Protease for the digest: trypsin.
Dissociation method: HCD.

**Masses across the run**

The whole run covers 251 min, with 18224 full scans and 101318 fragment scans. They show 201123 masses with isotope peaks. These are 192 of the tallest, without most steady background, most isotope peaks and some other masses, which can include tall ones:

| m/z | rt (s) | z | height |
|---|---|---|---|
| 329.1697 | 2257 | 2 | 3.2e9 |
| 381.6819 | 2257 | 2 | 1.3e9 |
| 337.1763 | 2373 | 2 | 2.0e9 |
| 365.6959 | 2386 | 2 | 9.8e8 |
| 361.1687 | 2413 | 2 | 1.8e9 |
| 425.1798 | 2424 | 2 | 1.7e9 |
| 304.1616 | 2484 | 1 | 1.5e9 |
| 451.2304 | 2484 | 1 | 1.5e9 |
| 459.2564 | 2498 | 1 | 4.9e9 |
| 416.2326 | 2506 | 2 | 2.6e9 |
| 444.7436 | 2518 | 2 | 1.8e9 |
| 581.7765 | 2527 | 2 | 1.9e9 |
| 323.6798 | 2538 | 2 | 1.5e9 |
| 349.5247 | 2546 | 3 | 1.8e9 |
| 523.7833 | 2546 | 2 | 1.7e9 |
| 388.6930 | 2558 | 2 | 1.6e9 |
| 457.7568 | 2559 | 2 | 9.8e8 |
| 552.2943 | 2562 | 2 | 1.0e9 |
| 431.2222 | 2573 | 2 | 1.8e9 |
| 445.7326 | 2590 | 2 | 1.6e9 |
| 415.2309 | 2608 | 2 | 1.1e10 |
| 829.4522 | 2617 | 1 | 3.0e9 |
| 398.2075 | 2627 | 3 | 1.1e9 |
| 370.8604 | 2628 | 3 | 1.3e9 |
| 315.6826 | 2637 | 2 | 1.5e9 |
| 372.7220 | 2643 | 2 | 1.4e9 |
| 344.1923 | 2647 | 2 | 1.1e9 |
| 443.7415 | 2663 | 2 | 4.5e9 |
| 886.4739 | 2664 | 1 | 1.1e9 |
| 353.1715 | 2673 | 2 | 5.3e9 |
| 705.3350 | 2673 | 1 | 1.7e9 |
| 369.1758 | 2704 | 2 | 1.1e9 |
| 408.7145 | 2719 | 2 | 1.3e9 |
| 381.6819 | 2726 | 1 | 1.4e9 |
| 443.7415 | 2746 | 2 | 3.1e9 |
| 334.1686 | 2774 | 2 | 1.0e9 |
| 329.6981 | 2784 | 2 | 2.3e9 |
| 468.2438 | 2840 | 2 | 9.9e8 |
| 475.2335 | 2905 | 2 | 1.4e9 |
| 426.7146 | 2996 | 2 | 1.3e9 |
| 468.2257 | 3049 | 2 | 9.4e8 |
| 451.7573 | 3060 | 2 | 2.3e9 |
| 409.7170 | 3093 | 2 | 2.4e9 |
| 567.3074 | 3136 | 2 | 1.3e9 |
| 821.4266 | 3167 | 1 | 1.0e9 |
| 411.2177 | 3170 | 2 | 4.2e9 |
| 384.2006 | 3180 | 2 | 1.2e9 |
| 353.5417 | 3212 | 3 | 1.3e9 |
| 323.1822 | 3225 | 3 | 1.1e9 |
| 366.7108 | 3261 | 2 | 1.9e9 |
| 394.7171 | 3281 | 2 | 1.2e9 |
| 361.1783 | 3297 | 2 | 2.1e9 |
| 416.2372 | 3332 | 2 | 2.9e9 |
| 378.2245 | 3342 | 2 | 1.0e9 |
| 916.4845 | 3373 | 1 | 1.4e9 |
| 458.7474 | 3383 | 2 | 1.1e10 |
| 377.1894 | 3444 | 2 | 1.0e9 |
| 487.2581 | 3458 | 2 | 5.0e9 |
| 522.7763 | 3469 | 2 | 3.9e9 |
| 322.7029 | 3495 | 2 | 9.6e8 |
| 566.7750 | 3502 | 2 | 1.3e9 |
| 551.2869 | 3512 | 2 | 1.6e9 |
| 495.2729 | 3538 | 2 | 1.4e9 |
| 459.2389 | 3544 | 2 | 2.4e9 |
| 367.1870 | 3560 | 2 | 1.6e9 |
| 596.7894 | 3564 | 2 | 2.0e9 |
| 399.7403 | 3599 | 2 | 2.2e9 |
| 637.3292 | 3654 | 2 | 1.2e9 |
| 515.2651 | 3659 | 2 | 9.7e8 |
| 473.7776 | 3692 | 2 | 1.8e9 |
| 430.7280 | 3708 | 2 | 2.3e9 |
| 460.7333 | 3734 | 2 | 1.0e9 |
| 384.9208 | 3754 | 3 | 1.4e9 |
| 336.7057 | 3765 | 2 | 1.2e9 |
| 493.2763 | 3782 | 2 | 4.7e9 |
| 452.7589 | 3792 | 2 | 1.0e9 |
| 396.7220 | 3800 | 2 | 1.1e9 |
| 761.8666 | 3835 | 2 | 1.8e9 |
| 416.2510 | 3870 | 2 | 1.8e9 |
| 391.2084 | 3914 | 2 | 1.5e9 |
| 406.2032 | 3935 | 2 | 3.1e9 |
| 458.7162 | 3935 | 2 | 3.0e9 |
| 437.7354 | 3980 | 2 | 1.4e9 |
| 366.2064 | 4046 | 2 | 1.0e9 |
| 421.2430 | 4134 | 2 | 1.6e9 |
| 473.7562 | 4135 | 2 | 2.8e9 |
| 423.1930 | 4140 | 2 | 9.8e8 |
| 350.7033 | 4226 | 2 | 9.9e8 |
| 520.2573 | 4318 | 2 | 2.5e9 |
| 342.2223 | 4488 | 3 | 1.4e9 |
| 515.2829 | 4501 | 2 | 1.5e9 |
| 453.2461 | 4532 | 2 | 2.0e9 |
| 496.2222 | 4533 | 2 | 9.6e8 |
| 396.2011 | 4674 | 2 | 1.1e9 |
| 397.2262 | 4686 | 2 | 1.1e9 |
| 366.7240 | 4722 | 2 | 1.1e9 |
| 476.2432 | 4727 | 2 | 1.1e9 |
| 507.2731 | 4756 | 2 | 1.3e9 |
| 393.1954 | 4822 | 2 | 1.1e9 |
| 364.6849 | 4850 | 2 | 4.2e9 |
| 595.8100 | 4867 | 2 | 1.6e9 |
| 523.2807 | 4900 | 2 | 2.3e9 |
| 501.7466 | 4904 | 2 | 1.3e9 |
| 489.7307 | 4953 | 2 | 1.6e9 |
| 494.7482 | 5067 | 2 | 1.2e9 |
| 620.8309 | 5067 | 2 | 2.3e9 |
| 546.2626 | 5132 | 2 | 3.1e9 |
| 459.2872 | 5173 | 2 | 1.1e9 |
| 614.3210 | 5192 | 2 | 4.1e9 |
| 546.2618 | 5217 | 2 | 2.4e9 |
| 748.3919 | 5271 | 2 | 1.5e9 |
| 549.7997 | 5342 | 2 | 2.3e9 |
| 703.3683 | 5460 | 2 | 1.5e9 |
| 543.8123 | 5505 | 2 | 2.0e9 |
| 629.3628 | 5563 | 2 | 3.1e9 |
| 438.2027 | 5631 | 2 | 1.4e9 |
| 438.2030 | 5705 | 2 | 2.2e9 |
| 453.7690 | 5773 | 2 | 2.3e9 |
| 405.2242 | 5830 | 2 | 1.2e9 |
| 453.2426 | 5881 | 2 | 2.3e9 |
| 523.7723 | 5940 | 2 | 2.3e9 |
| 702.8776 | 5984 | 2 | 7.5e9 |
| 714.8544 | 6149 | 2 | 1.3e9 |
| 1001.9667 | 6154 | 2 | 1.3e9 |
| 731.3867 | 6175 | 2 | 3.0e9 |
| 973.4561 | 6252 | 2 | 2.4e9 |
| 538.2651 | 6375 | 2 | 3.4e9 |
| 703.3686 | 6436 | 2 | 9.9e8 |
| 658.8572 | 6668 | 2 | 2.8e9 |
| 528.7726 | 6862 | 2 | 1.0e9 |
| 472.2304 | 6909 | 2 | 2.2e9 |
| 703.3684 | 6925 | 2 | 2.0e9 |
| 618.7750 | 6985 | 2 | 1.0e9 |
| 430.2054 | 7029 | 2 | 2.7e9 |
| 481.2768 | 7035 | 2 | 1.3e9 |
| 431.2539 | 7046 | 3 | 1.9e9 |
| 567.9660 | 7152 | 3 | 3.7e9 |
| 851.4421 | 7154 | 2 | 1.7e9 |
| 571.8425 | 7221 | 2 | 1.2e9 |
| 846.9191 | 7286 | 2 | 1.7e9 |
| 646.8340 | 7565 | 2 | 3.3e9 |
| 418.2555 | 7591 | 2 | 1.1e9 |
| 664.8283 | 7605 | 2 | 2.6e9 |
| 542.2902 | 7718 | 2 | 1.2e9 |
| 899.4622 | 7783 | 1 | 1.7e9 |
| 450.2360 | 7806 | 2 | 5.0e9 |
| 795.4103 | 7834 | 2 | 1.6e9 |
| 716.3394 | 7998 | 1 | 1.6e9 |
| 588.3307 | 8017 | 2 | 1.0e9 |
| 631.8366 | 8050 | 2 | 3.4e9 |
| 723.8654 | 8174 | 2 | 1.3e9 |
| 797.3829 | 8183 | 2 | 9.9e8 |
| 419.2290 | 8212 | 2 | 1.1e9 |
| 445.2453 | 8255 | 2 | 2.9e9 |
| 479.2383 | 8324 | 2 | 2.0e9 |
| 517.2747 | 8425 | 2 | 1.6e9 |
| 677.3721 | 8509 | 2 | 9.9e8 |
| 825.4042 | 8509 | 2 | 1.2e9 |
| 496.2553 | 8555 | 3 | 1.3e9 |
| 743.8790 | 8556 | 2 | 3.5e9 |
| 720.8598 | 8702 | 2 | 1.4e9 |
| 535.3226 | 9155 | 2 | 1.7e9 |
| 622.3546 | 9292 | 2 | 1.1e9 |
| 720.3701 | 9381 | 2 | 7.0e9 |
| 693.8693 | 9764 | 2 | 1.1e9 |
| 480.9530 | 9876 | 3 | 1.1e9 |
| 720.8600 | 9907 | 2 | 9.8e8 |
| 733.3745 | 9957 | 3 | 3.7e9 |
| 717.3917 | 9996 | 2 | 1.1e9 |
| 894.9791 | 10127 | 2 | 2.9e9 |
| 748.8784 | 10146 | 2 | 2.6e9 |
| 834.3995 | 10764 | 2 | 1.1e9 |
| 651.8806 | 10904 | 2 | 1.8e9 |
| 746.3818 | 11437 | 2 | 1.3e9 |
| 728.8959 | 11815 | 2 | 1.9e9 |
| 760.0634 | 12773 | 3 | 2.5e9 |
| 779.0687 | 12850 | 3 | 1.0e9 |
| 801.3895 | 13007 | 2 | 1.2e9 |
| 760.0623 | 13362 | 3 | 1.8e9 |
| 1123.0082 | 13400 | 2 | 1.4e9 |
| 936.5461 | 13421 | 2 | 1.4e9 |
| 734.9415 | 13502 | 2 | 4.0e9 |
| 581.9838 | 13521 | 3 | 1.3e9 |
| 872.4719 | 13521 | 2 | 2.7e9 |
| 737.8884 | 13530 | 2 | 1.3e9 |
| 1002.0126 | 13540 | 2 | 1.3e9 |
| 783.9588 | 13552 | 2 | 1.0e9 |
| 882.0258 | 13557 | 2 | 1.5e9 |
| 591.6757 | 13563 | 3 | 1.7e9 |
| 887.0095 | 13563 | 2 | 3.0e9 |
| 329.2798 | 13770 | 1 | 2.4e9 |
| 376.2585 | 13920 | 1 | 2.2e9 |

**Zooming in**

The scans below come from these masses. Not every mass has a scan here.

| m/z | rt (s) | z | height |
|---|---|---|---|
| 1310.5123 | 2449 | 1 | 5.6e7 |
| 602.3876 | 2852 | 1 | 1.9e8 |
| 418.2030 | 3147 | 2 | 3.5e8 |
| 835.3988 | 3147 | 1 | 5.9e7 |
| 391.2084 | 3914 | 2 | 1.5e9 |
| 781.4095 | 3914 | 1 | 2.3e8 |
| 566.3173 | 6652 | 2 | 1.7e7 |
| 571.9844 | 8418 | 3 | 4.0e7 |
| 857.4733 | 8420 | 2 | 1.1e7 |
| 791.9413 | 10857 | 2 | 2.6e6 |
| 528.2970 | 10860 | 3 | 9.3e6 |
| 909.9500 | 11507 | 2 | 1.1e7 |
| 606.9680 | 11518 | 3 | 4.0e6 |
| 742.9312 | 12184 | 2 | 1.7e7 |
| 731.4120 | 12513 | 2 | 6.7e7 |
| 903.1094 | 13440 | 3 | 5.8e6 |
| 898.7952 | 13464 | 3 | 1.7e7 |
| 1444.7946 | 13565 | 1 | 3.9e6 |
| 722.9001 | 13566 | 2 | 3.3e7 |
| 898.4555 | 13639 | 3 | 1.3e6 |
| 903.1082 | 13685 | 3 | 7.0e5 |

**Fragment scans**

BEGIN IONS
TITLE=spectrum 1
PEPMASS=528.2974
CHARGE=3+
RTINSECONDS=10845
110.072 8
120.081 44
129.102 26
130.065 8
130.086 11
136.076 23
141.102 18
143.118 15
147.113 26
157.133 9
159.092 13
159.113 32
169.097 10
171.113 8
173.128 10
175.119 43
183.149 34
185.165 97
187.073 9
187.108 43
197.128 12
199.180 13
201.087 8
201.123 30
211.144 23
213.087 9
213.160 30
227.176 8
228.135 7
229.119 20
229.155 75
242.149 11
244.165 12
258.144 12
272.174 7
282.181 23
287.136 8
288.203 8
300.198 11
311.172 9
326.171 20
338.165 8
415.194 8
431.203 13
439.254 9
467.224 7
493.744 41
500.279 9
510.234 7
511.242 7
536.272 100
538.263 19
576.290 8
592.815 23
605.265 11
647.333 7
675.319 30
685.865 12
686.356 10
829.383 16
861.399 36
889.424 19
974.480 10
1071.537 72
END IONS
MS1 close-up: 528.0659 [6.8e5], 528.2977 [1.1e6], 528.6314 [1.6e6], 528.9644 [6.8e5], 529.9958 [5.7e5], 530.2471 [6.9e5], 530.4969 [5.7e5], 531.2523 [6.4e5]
Putative peptide: VLSVLPIWHAYER (near certain)
What each peak is:
- y1, 175.119
- y3, 467.224
- y4, 538.263
- y5, 675.319
- y5(2+), 338.165
- y6, 861.399
- y6(2+), 431.203
- y7, 974.480
- y8, 1071.537
- y8(2+), 536.272
- y9(2+), 592.815
- y11(2+), 685.865
- b2, 213.160
- y2-NH3, 287.136
- b3-H2O, 282.181
- a2, 185.165
- int. SV-CO, 159.113
- int. SV-H2O, 169.097
- int. LS-CO, 173.128
- int. LP-CO, 183.149
- int. SV, 187.108
- int. LS, 201.123
- int. LP, 211.144
- H immonium, 110.072
- Y immonium, 136.076
- W immonium, 159.092

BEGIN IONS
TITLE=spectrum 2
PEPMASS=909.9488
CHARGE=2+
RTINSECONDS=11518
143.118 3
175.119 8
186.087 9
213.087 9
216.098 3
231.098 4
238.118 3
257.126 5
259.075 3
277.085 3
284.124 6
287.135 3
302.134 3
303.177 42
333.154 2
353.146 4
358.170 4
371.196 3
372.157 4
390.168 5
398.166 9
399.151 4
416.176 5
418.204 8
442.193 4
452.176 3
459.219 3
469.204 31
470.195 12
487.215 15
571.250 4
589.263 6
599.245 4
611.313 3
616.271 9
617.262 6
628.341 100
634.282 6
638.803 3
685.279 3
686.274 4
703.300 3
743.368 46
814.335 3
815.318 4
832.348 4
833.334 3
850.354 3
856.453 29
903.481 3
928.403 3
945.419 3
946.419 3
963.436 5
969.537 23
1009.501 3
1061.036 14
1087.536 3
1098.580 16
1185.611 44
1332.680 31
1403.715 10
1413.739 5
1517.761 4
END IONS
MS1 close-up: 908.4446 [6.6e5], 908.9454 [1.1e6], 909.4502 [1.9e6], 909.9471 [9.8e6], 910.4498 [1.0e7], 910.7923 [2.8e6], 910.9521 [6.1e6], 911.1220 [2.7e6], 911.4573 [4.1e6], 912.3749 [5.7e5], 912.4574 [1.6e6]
Putative peptide: ETANAFSELIDPLDQR (near certain)
What each peak is:
- y1, 175.119
- y2, 303.177
- y3, 418.204
- y5, 628.341
- y6, 743.368
- y7, 856.453
- y8, 969.537
- y9, 1098.580
- y10, 1185.611
- y11, 1332.680
- y12, 1403.715
- y13, 1517.761
- b2, 231.098
- b3, 302.134
- b4, 416.176
- b5, 487.215
- b6, 634.282
- b8, 850.354
- b9, 963.436
- y5-NH3, 611.313
- b2-H2O, 213.087
- b3-H2O, 284.124
- b4-H2O, 398.166
- b4-NH3, 399.151
- b5-H2O, 469.204
- b6-H2O, 616.271
- b6-NH3, 617.262
- b7-H2O, 703.300
- b8-H2O, 832.348
- b8-NH3, 833.334
- b9-NH3, 946.419
- a5, 459.219
- int. AN, 186.087
- int. ANA, 257.126
- int. TAN, 287.135
- int. NAF, 333.154
- int. TANA, 358.170

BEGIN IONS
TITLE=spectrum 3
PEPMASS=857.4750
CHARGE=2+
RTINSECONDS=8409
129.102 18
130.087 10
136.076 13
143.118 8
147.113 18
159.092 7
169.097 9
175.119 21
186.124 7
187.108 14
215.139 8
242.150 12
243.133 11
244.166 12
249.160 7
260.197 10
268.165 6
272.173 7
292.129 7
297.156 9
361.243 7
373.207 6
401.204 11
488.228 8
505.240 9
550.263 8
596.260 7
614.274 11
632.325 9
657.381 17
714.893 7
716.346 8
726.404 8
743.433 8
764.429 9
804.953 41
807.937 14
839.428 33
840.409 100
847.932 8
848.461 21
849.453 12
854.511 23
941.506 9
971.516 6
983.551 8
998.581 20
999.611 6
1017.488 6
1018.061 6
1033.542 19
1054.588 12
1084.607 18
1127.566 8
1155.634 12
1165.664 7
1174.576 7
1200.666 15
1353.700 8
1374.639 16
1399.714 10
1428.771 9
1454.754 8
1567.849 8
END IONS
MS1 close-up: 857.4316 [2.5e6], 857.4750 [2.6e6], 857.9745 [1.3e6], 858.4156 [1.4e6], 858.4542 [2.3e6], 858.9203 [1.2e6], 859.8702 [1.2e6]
Putative peptide: VSVDLSDVRPVGETLK (near certain)
What each peak is:
- y1, 147.113
- y2, 260.197
- y3, 361.243
- y7, 743.433
- y11, 1200.666
- y12(2+), 657.381
- y13, 1428.771
- y13(2+), 714.893
- y14(2+), 764.429
- y15(2+), 807.937
- b2, 187.108
- b4, 401.204
- b7, 716.346
- b9, 971.516
- b13, 1353.700
- b14, 1454.754
- b15, 1567.849
- y1-H2O, 129.102
- y1-NH3, 130.087
- y7-NH3, 726.404
- b2-H2O, 169.097
- b3-H2O, 268.165
- a4, 373.207
- p-H2O(2+), 848.461

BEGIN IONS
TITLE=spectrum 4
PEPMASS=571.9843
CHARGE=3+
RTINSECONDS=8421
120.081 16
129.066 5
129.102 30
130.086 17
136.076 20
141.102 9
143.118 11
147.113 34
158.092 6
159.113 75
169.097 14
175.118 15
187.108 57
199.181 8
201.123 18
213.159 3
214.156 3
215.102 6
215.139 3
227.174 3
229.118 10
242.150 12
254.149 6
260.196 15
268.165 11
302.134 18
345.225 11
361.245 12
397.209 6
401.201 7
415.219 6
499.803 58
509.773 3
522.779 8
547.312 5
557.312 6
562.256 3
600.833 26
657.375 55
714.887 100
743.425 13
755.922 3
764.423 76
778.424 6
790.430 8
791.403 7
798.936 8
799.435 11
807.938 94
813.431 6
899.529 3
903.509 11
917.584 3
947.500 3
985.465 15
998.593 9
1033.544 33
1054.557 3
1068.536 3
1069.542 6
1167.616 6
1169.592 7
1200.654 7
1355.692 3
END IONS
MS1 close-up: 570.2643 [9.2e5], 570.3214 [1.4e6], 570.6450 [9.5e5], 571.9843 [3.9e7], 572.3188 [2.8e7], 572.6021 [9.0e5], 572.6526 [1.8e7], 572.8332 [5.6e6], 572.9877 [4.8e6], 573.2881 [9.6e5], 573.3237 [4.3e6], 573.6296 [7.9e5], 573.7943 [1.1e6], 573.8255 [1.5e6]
The same neutral mass as scan 3, at another charge and at about the same time. Shared peaks include scan 3's y2, y3, y7, y11, y12(2+), y13(2+), y14(2+) and y15(2+).
Putative peptide: VSVDLSDVRPVGETLK (near certain)
What each peak is:
- y1, 147.113
- y2, 260.196
- y3, 361.245
- y5, 547.312
- y7, 743.425
- y8, 899.529
- y9, 998.593
- y9(2+), 499.803
- y10(2+), 557.312
- y11, 1200.654
- y11(2+), 600.833
- y12(2+), 657.375
- y13(2+), 714.887
- y14(2+), 764.423
- y15(2+), 807.938
- b2, 187.108
- b4, 401.201
- y1-H2O, 129.102
- y1-NH3, 130.086
- y15-H2O(2+), 798.936
- b2-H2O, 169.097
- b3-H2O, 268.165
- a2, 159.113
- int. LS, 201.123
- int. VD, 215.102
- int. TL, 215.139
- int. DL, 229.118
- int. PVG, 254.149
- int. SVD, 302.134
- int. SVDL, 415.219
- y15-H2O(2+) 13C, 799.435

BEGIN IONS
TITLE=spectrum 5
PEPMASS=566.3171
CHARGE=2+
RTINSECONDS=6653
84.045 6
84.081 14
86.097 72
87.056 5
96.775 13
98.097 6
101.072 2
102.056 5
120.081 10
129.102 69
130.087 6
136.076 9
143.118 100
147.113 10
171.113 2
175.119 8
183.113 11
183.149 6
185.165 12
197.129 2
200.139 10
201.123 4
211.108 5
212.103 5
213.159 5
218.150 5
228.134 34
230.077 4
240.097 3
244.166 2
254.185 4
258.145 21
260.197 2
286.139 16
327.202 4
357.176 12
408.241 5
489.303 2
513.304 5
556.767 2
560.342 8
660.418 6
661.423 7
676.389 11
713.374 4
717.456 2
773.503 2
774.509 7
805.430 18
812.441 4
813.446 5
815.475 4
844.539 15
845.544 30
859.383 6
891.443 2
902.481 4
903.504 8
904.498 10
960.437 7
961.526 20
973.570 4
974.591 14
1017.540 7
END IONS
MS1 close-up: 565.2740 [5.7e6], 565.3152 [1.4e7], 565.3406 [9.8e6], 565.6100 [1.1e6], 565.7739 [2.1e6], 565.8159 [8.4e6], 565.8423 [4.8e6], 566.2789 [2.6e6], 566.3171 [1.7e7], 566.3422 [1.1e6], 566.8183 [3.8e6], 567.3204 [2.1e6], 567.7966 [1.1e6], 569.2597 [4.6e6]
Putative peptide: (+57.02)-LGVESSEIIK (very likely)
What each peak is:
- y1, 147.113
- y2, 260.197
- y6, 676.389
- y7, 805.430
- y8, 904.498
- y9, 961.526
- b1, 171.113
- b2, 228.134
- b3, 327.202
- y1-H2O, 129.102
- y1-NH3, 130.087
- a1, 143.118
- a2, 200.139
- int. GVE, 286.139
- E-H2O immonium, 84.045
- K-NH3 immonium, 84.081
- L/I immonium, 86.097
- E immonium, 102.056

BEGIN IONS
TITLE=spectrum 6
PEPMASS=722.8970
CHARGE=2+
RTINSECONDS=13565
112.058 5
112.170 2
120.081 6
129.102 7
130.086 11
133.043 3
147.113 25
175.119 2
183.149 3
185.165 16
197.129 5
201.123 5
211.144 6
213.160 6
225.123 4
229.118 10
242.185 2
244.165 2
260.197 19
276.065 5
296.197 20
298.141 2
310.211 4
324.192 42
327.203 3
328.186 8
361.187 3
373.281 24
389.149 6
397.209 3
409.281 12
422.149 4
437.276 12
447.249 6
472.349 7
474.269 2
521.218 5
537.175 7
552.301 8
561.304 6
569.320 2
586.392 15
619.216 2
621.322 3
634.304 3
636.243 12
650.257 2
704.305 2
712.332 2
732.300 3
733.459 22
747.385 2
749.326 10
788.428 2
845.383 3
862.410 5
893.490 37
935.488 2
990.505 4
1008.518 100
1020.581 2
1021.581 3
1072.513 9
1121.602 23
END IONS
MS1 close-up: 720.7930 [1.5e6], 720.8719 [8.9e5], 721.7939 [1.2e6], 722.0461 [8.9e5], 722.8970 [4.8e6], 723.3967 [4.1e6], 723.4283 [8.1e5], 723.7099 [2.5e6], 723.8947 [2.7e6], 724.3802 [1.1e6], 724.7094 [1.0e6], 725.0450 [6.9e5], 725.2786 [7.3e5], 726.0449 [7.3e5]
Putative peptide: (-17.03)-QLVIDC(+57.02)FNVLLK (near certain)
What each peak is:
- y1, 147.113
- y2, 260.197
- y3, 373.281
- y4, 472.349
- y5, 586.392
- y6, 733.459
- y7, 893.490
- y7(2+), 447.249
- y8, 1008.518
- y9, 1121.602
- y9(2+), 561.304
- b2, 225.123
- b3, 324.192
- b4, 437.276
- b5, 552.301
- b6, 712.332
- b9, 1072.513
- y1-H2O, 129.102
- y1-NH3, 130.086
- y2-H2O, 242.185
- y8-H2O, 990.505
- a2, 197.129
- a3, 296.197
- a4, 409.281
- int. LV-CO, 185.165
- int. ID-CO, 201.123
- int. LV, 213.160
- int. ID, 229.118
- int. DC(+57.02), 276.065
- int. NVL, 327.203
- int. VID, 328.186
- int. FNV, 361.187
- int. IDC(+57.02), 389.149
- int. C(+57.02)FN, 422.149
- int. FNVL, 474.269
- int. C(+57.02)FNV, 521.218
- int. DC(+57.02)FN, 537.175
- F immonium, 120.081
- C(cam) immonium, 133.043

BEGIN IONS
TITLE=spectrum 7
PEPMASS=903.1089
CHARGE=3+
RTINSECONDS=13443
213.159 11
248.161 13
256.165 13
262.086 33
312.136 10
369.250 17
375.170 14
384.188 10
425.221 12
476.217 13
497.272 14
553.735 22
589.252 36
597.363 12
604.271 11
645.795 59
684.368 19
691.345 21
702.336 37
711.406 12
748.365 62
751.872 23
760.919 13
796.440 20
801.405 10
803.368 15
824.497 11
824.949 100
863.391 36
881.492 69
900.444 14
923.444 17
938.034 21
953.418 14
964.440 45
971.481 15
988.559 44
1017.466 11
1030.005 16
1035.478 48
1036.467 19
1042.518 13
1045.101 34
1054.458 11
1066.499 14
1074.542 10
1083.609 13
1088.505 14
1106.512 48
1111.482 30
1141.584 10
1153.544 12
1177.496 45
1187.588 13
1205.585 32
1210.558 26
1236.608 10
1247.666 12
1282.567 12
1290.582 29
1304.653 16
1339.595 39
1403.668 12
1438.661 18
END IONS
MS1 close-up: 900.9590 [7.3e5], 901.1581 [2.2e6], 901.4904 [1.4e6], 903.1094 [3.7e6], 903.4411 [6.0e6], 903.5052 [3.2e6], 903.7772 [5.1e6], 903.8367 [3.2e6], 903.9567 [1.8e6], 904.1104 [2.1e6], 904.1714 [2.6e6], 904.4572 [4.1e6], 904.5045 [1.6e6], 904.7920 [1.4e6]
Putative peptide: NM(+15.99)ITGAAQMDGAILVVAATDGPM(+15.99)AQTK (likely)
What each peak is:
- y2, 248.161
- y6, 691.345
- y7, 748.365
- y8, 863.391
- y9, 964.440
- y10, 1035.478
- y11, 1106.512
- y12, 1205.585
- y13, 1304.653
- b2, 262.086
- b3, 375.170
- b4, 476.217
- b6, 604.271
- b8, 803.368
- b12, 1177.496
- b13, 1290.582
- b14, 1403.668
- y7-CH4SO, 684.368
- y9-CH4SO, 900.444
- y10-CH4SO, 971.481
- y10-H2O, 1017.466
- y11-CH4SO, 1042.518
- y11-H2O, 1088.505
- y12-CH4SO, 1141.584

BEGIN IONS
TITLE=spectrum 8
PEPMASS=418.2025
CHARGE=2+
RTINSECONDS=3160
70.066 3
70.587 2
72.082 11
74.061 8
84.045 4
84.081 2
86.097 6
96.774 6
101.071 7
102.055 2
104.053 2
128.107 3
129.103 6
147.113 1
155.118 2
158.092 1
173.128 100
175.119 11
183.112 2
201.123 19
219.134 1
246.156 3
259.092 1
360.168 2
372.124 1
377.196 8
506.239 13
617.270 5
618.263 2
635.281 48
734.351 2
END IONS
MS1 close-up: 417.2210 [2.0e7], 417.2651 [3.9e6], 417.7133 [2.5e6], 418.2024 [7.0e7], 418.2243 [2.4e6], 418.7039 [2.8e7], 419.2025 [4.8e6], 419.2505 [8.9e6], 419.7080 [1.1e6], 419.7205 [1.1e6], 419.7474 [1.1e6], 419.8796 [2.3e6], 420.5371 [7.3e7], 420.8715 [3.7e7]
Putative peptide: TVEEMAR (near certain)
What each peak is:
- y1, 175.119
- y2, 246.156
- y3, 377.196
- y4, 506.239
- y5, 635.281
- y6, 734.351
- b2, 201.123
- y1-NH3, 158.092
- y3-NH3, 360.168
- y5-H2O, 617.270
- b2-H2O, 183.112
- a1, 74.061
- a2, 173.128
- int. EE, 259.092
- V immonium, 72.082
- E-H2O immonium, 84.045
- E immonium, 102.055
- M immonium, 104.053

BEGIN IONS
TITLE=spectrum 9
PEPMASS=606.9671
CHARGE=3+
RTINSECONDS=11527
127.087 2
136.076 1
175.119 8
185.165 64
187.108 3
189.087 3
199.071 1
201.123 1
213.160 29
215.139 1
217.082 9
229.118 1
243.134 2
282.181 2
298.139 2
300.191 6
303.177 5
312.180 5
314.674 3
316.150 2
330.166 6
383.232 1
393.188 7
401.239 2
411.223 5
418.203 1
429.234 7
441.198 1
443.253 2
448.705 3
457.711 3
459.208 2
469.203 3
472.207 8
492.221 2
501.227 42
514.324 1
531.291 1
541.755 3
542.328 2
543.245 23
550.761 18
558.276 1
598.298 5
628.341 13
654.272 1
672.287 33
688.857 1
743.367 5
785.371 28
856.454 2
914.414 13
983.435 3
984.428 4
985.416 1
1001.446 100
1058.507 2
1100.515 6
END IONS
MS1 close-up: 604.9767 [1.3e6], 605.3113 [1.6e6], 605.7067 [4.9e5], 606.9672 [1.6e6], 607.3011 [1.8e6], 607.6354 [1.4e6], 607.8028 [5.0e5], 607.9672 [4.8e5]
Same neutral mass as scan 2, at another charge and at about the same time. Shared peaks include that scan's y1, y2, y3, y5, y6 and y7.
Putative peptide: ETANAFSELIDPLDQR (very likely)
What each peak is:
- y1, 175.119
- y2, 303.177
- y3, 418.203
- y4, 531.291
- y5, 628.341
- y5(2+), 314.674
- y6, 743.367
- y7, 856.454
- b5-H2O, 469.203
- b10-H2O, 1058.507

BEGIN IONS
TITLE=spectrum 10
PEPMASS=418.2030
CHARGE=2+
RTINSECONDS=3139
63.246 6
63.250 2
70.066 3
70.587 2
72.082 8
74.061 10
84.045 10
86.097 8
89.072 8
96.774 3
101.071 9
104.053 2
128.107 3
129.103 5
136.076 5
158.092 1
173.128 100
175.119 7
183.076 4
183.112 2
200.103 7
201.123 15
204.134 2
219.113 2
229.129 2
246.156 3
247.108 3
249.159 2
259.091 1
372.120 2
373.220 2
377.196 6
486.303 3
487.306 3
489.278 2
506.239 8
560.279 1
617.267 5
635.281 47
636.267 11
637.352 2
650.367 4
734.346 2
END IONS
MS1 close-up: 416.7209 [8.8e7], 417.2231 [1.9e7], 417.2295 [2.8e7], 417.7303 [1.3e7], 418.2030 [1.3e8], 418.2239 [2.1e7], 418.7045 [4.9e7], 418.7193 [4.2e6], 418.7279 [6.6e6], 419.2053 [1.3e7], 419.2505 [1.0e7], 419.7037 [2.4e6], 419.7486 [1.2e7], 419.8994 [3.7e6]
The same precursor as scan 8 and at about the same time. Shared peaks include scan 8's b2, y1, y2, y3, y4, y5 and y6.
Putative peptide: TVEEMAR (near certain)
What each peak is:
- y1, 175.119
- y2, 246.156
- y3, 377.196
- y4, 506.239
- y5, 635.281
- y6, 734.346
- b2, 201.123
- y1-NH3, 158.092
- y2-NH3, 229.129
- y5-H2O, 617.267
- b2-H2O, 183.112
- a1, 74.061
- a2, 173.128
- int. EE, 259.091
- V immonium, 72.082
- E-H2O immonium, 84.045
- M immonium, 104.053

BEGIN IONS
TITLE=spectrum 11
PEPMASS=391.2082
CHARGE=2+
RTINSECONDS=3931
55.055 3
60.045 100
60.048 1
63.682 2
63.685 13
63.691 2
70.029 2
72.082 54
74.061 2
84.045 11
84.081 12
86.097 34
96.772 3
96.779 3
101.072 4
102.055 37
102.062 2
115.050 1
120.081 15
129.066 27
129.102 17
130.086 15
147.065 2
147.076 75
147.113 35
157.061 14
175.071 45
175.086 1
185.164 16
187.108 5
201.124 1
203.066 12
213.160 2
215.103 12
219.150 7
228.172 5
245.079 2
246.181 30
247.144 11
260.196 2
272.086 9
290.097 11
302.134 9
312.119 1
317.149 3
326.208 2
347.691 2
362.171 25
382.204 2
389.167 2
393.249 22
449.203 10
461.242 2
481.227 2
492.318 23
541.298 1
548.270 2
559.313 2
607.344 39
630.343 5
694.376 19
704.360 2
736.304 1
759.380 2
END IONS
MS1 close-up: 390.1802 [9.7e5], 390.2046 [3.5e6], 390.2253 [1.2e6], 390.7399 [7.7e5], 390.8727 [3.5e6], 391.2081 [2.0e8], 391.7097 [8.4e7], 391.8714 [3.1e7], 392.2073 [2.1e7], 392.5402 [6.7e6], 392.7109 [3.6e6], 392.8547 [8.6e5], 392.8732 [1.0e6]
Putative peptide: SSDVFVK (near certain)
What each peak is:
- y1, 147.113
- y2, 246.181
- y3, 393.249
- y4, 492.318
- y5, 607.344
- y6, 694.376
- y6(2+), 347.691
- b2, 175.071
- b3, 290.097
- b4, 389.167
- y1-H2O, 129.102
- y1-NH3, 130.086
- y2-H2O, 228.172
- b2-H2O, 157.061
- b3-H2O, 272.086
- a1, 60.045
- a2, 147.076
- p-H2O(2+), 382.204
- int. DV-CO, 187.108
- int. SD, 203.066
- int. DV, 215.103
- int. VF-CO, 219.150
- int. VF, 247.144
- int. SDV, 302.134
- int. DVF, 362.171
- int. SDVF, 449.203
- int. DVFV, 461.242
- V immonium, 72.082
- K-NH3 immonium, 84.081
- F immonium, 120.081

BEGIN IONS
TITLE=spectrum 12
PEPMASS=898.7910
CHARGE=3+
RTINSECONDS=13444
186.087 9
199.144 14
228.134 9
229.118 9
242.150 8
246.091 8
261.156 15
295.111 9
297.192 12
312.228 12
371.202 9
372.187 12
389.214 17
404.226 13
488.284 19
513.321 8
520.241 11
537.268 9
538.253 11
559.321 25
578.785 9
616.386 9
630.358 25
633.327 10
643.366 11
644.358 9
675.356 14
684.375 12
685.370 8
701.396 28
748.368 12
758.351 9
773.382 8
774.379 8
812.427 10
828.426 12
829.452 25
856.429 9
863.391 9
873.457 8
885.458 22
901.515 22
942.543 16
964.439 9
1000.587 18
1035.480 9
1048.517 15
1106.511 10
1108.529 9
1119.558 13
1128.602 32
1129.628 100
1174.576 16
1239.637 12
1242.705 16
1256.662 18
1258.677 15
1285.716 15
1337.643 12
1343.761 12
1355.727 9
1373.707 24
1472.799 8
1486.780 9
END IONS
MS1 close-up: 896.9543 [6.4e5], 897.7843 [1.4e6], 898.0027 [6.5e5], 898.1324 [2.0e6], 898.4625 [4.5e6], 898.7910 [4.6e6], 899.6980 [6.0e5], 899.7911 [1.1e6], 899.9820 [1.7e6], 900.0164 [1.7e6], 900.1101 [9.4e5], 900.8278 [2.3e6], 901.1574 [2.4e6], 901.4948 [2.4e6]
Putative peptide: NMITGAAQMDGAILVVAATDGPM(+15.99)AQTK selected as M+3 (toss-up)
What each peak is:
- y7, 748.368
- y8, 863.391
- y9, 964.439
- y10, 1035.480
- y11, 1106.511
- b2, 246.091

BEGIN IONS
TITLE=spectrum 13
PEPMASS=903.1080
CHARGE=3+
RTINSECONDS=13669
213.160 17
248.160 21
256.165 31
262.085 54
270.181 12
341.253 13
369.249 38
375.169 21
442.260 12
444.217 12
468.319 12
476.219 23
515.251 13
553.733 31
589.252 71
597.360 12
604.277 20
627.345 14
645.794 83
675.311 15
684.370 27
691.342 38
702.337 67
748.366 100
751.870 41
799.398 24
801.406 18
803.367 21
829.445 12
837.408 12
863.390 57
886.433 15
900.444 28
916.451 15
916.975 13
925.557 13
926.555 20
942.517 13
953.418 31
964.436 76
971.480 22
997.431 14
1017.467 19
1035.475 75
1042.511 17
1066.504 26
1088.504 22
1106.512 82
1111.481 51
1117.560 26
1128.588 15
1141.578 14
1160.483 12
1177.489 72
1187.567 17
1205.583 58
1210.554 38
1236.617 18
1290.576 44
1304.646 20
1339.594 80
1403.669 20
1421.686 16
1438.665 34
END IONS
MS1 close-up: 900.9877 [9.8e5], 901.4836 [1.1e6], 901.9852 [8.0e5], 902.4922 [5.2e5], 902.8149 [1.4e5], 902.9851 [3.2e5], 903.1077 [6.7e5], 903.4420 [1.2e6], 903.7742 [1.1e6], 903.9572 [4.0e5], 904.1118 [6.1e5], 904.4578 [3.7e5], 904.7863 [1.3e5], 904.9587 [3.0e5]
Putative peptide: NM(+15.99)ITGAAQMDGAILVVAATDGPM(+15.99)AQTK (likely)
What each peak is:
- y2, 248.160
- y6, 691.342
- y7, 748.366
- y8, 863.390
- y9, 964.436
- y10, 1035.475
- y11, 1106.512
- y12, 1205.583
- y13, 1304.646
- b2, 262.085
- b3, 375.169
- b4, 476.219
- b6, 604.277
- b7, 675.311
- b8, 803.367
- b12, 1177.489
- b13, 1290.576
- b14, 1403.669
- y6-CH4SO, 627.345
- y7-CH4SO, 684.370
- y8-CH4SO, 799.398
- y9-CH4SO, 900.444
- y10-CH4SO, 971.480
- y10-H2O, 1017.467
- y11-CH4SO, 1042.511
- y11-H2O, 1088.504
- y12-CH4SO, 1141.578
- y12-H2O, 1187.567
- int. LV, 213.160
- int. VVA, 270.181

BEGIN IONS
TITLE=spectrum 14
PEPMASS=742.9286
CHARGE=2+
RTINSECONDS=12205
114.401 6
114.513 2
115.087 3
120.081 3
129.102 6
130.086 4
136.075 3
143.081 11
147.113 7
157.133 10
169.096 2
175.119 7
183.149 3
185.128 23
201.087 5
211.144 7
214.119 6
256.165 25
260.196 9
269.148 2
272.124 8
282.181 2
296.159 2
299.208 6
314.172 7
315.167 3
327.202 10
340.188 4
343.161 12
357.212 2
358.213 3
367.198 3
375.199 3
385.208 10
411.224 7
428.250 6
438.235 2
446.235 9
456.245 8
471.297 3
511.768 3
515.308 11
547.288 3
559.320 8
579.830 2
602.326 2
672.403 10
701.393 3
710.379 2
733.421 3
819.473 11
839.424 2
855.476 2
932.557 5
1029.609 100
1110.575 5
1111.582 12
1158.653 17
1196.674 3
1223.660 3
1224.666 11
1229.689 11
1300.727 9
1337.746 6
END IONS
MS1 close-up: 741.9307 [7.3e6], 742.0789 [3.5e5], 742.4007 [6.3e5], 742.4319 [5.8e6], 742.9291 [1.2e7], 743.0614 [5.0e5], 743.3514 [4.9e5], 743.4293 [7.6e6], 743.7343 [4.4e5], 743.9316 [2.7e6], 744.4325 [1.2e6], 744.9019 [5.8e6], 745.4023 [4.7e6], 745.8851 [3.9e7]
Putative peptide: no confident match

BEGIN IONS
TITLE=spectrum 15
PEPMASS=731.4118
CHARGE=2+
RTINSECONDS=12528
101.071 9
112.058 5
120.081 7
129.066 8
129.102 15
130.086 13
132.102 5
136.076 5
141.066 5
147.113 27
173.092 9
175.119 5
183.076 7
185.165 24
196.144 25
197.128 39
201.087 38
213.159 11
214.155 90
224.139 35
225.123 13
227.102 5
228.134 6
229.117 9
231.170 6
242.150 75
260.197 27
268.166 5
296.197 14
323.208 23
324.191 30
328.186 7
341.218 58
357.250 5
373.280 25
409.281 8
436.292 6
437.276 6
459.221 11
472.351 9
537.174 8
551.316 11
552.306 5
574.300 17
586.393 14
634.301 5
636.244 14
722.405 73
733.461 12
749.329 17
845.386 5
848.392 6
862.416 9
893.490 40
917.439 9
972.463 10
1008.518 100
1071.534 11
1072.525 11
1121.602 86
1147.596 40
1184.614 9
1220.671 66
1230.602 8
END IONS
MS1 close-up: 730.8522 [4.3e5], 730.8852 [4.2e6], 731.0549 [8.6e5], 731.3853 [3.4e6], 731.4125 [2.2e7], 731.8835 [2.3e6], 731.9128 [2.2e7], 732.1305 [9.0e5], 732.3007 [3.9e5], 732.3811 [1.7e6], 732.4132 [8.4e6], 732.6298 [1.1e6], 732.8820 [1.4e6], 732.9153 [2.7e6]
Relative to scan 6, this peptide measures about 17.03 Da heavier. The peaks in common include scan 6's y2, y3, y4, y5, y6, y7, y8 and y9. Moved by the same mass: scan 6's b2 to 242.150, b3 to 341.218.
Putative peptide: QLVIDC(+57.02)FNVLLK (near certain)
What each peak is:
- y1, 147.113
- y2, 260.197
- y3, 373.280
- y4, 472.351
- y5, 586.393
- y6, 733.461
- y7, 893.490
- y8, 1008.518
- y9, 1121.602
- y10, 1220.671
- b2, 242.150
- b3, 341.218
- y1-H2O, 129.102
- y1-NH3, 130.086
- b2-H2O, 224.139
- b2-NH3, 225.123
- b3-H2O, 323.208
- b3-NH3, 324.191
- b4-H2O, 436.292
- b4-NH3, 437.276
- b5-H2O, 551.316
- b5-NH3, 552.306
- b8-H2O, 972.463
- b9-H2O, 1071.534
- b10-H2O, 1184.614
- a1, 101.071
- a2, 214.155
- p-H2O(2+), 722.405
- int. LV-CO, 185.165
- int. LV, 213.159
- int. ID, 229.117
- int. VID, 328.186
- int. DC(+57.02)FN, 537.174
- F immonium, 120.081

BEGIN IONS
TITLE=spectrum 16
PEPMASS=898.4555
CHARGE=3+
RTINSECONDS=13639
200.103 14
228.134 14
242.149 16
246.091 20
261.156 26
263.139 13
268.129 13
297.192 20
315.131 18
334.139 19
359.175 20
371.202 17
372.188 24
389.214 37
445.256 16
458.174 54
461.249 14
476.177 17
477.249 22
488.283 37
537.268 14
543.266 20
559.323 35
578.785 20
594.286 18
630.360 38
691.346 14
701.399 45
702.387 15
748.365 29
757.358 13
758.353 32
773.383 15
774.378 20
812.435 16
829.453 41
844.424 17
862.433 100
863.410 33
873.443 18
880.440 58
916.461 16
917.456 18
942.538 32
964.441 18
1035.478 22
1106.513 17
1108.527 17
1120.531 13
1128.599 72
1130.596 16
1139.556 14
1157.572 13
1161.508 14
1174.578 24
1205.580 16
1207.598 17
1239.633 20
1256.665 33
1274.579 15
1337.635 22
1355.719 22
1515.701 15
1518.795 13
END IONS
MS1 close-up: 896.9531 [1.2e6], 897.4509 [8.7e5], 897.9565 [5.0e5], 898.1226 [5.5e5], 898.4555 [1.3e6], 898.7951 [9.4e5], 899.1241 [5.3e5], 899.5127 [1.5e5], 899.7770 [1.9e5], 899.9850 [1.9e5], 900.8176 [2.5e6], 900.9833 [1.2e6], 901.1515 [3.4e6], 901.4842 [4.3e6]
Putative peptide: NMITGAAQMDGAILVVAATDGPM(+15.99)AQTK selected as M+2 (very likely)
What each peak is:
- y5, 594.286
- y6, 691.346
- y7, 748.365
- y9, 964.441
- y10, 1035.478
- y11, 1106.513
- y12, 1205.580
- b2, 246.091
- b3, 359.175
- b12, 1161.508
- b13, 1274.579

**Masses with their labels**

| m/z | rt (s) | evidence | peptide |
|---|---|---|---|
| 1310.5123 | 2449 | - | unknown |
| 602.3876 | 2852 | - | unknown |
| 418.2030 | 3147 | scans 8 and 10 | TVEEMAR |
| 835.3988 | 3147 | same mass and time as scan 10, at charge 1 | TVEEMAR |
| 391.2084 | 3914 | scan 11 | SSDVFVK |
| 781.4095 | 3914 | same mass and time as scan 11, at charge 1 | SSDVFVK |
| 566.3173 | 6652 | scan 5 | (+57.02)-LGVESSEIIK |
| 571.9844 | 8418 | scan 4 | VSVDLSDVRPVGETLK |
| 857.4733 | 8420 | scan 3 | VSVDLSDVRPVGETLK |
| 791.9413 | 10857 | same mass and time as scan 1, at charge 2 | VLSVLPIWHAYER |
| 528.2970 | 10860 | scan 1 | VLSVLPIWHAYER |
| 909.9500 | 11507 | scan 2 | ETANAFSELIDPLDQR |
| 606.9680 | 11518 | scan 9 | ETANAFSELIDPLDQR |
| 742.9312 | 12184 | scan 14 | unknown |
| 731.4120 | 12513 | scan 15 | QLVIDC(+57.02)FNVLLK |
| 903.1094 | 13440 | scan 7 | NM(+15.99)ITGAAQMDGAILVVAATDGPM(+15.99)AQTK (uncertain) |
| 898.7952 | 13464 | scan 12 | NMITGAAQMDGAILVVAATDGPM(+15.99)AQTK selected as M+3 (uncertain) |
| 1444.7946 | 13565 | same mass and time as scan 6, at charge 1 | (-17.03)-QLVIDC(+57.02)FNVLLK |
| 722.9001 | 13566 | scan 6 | (-17.03)-QLVIDC(+57.02)FNVLLK |
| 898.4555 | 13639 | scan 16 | NMITGAAQMDGAILVVAATDGPM(+15.99)AQTK selected as M+2 |
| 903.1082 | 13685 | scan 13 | NM(+15.99)ITGAAQMDGAILVVAATDGPM(+15.99)AQTK (uncertain) |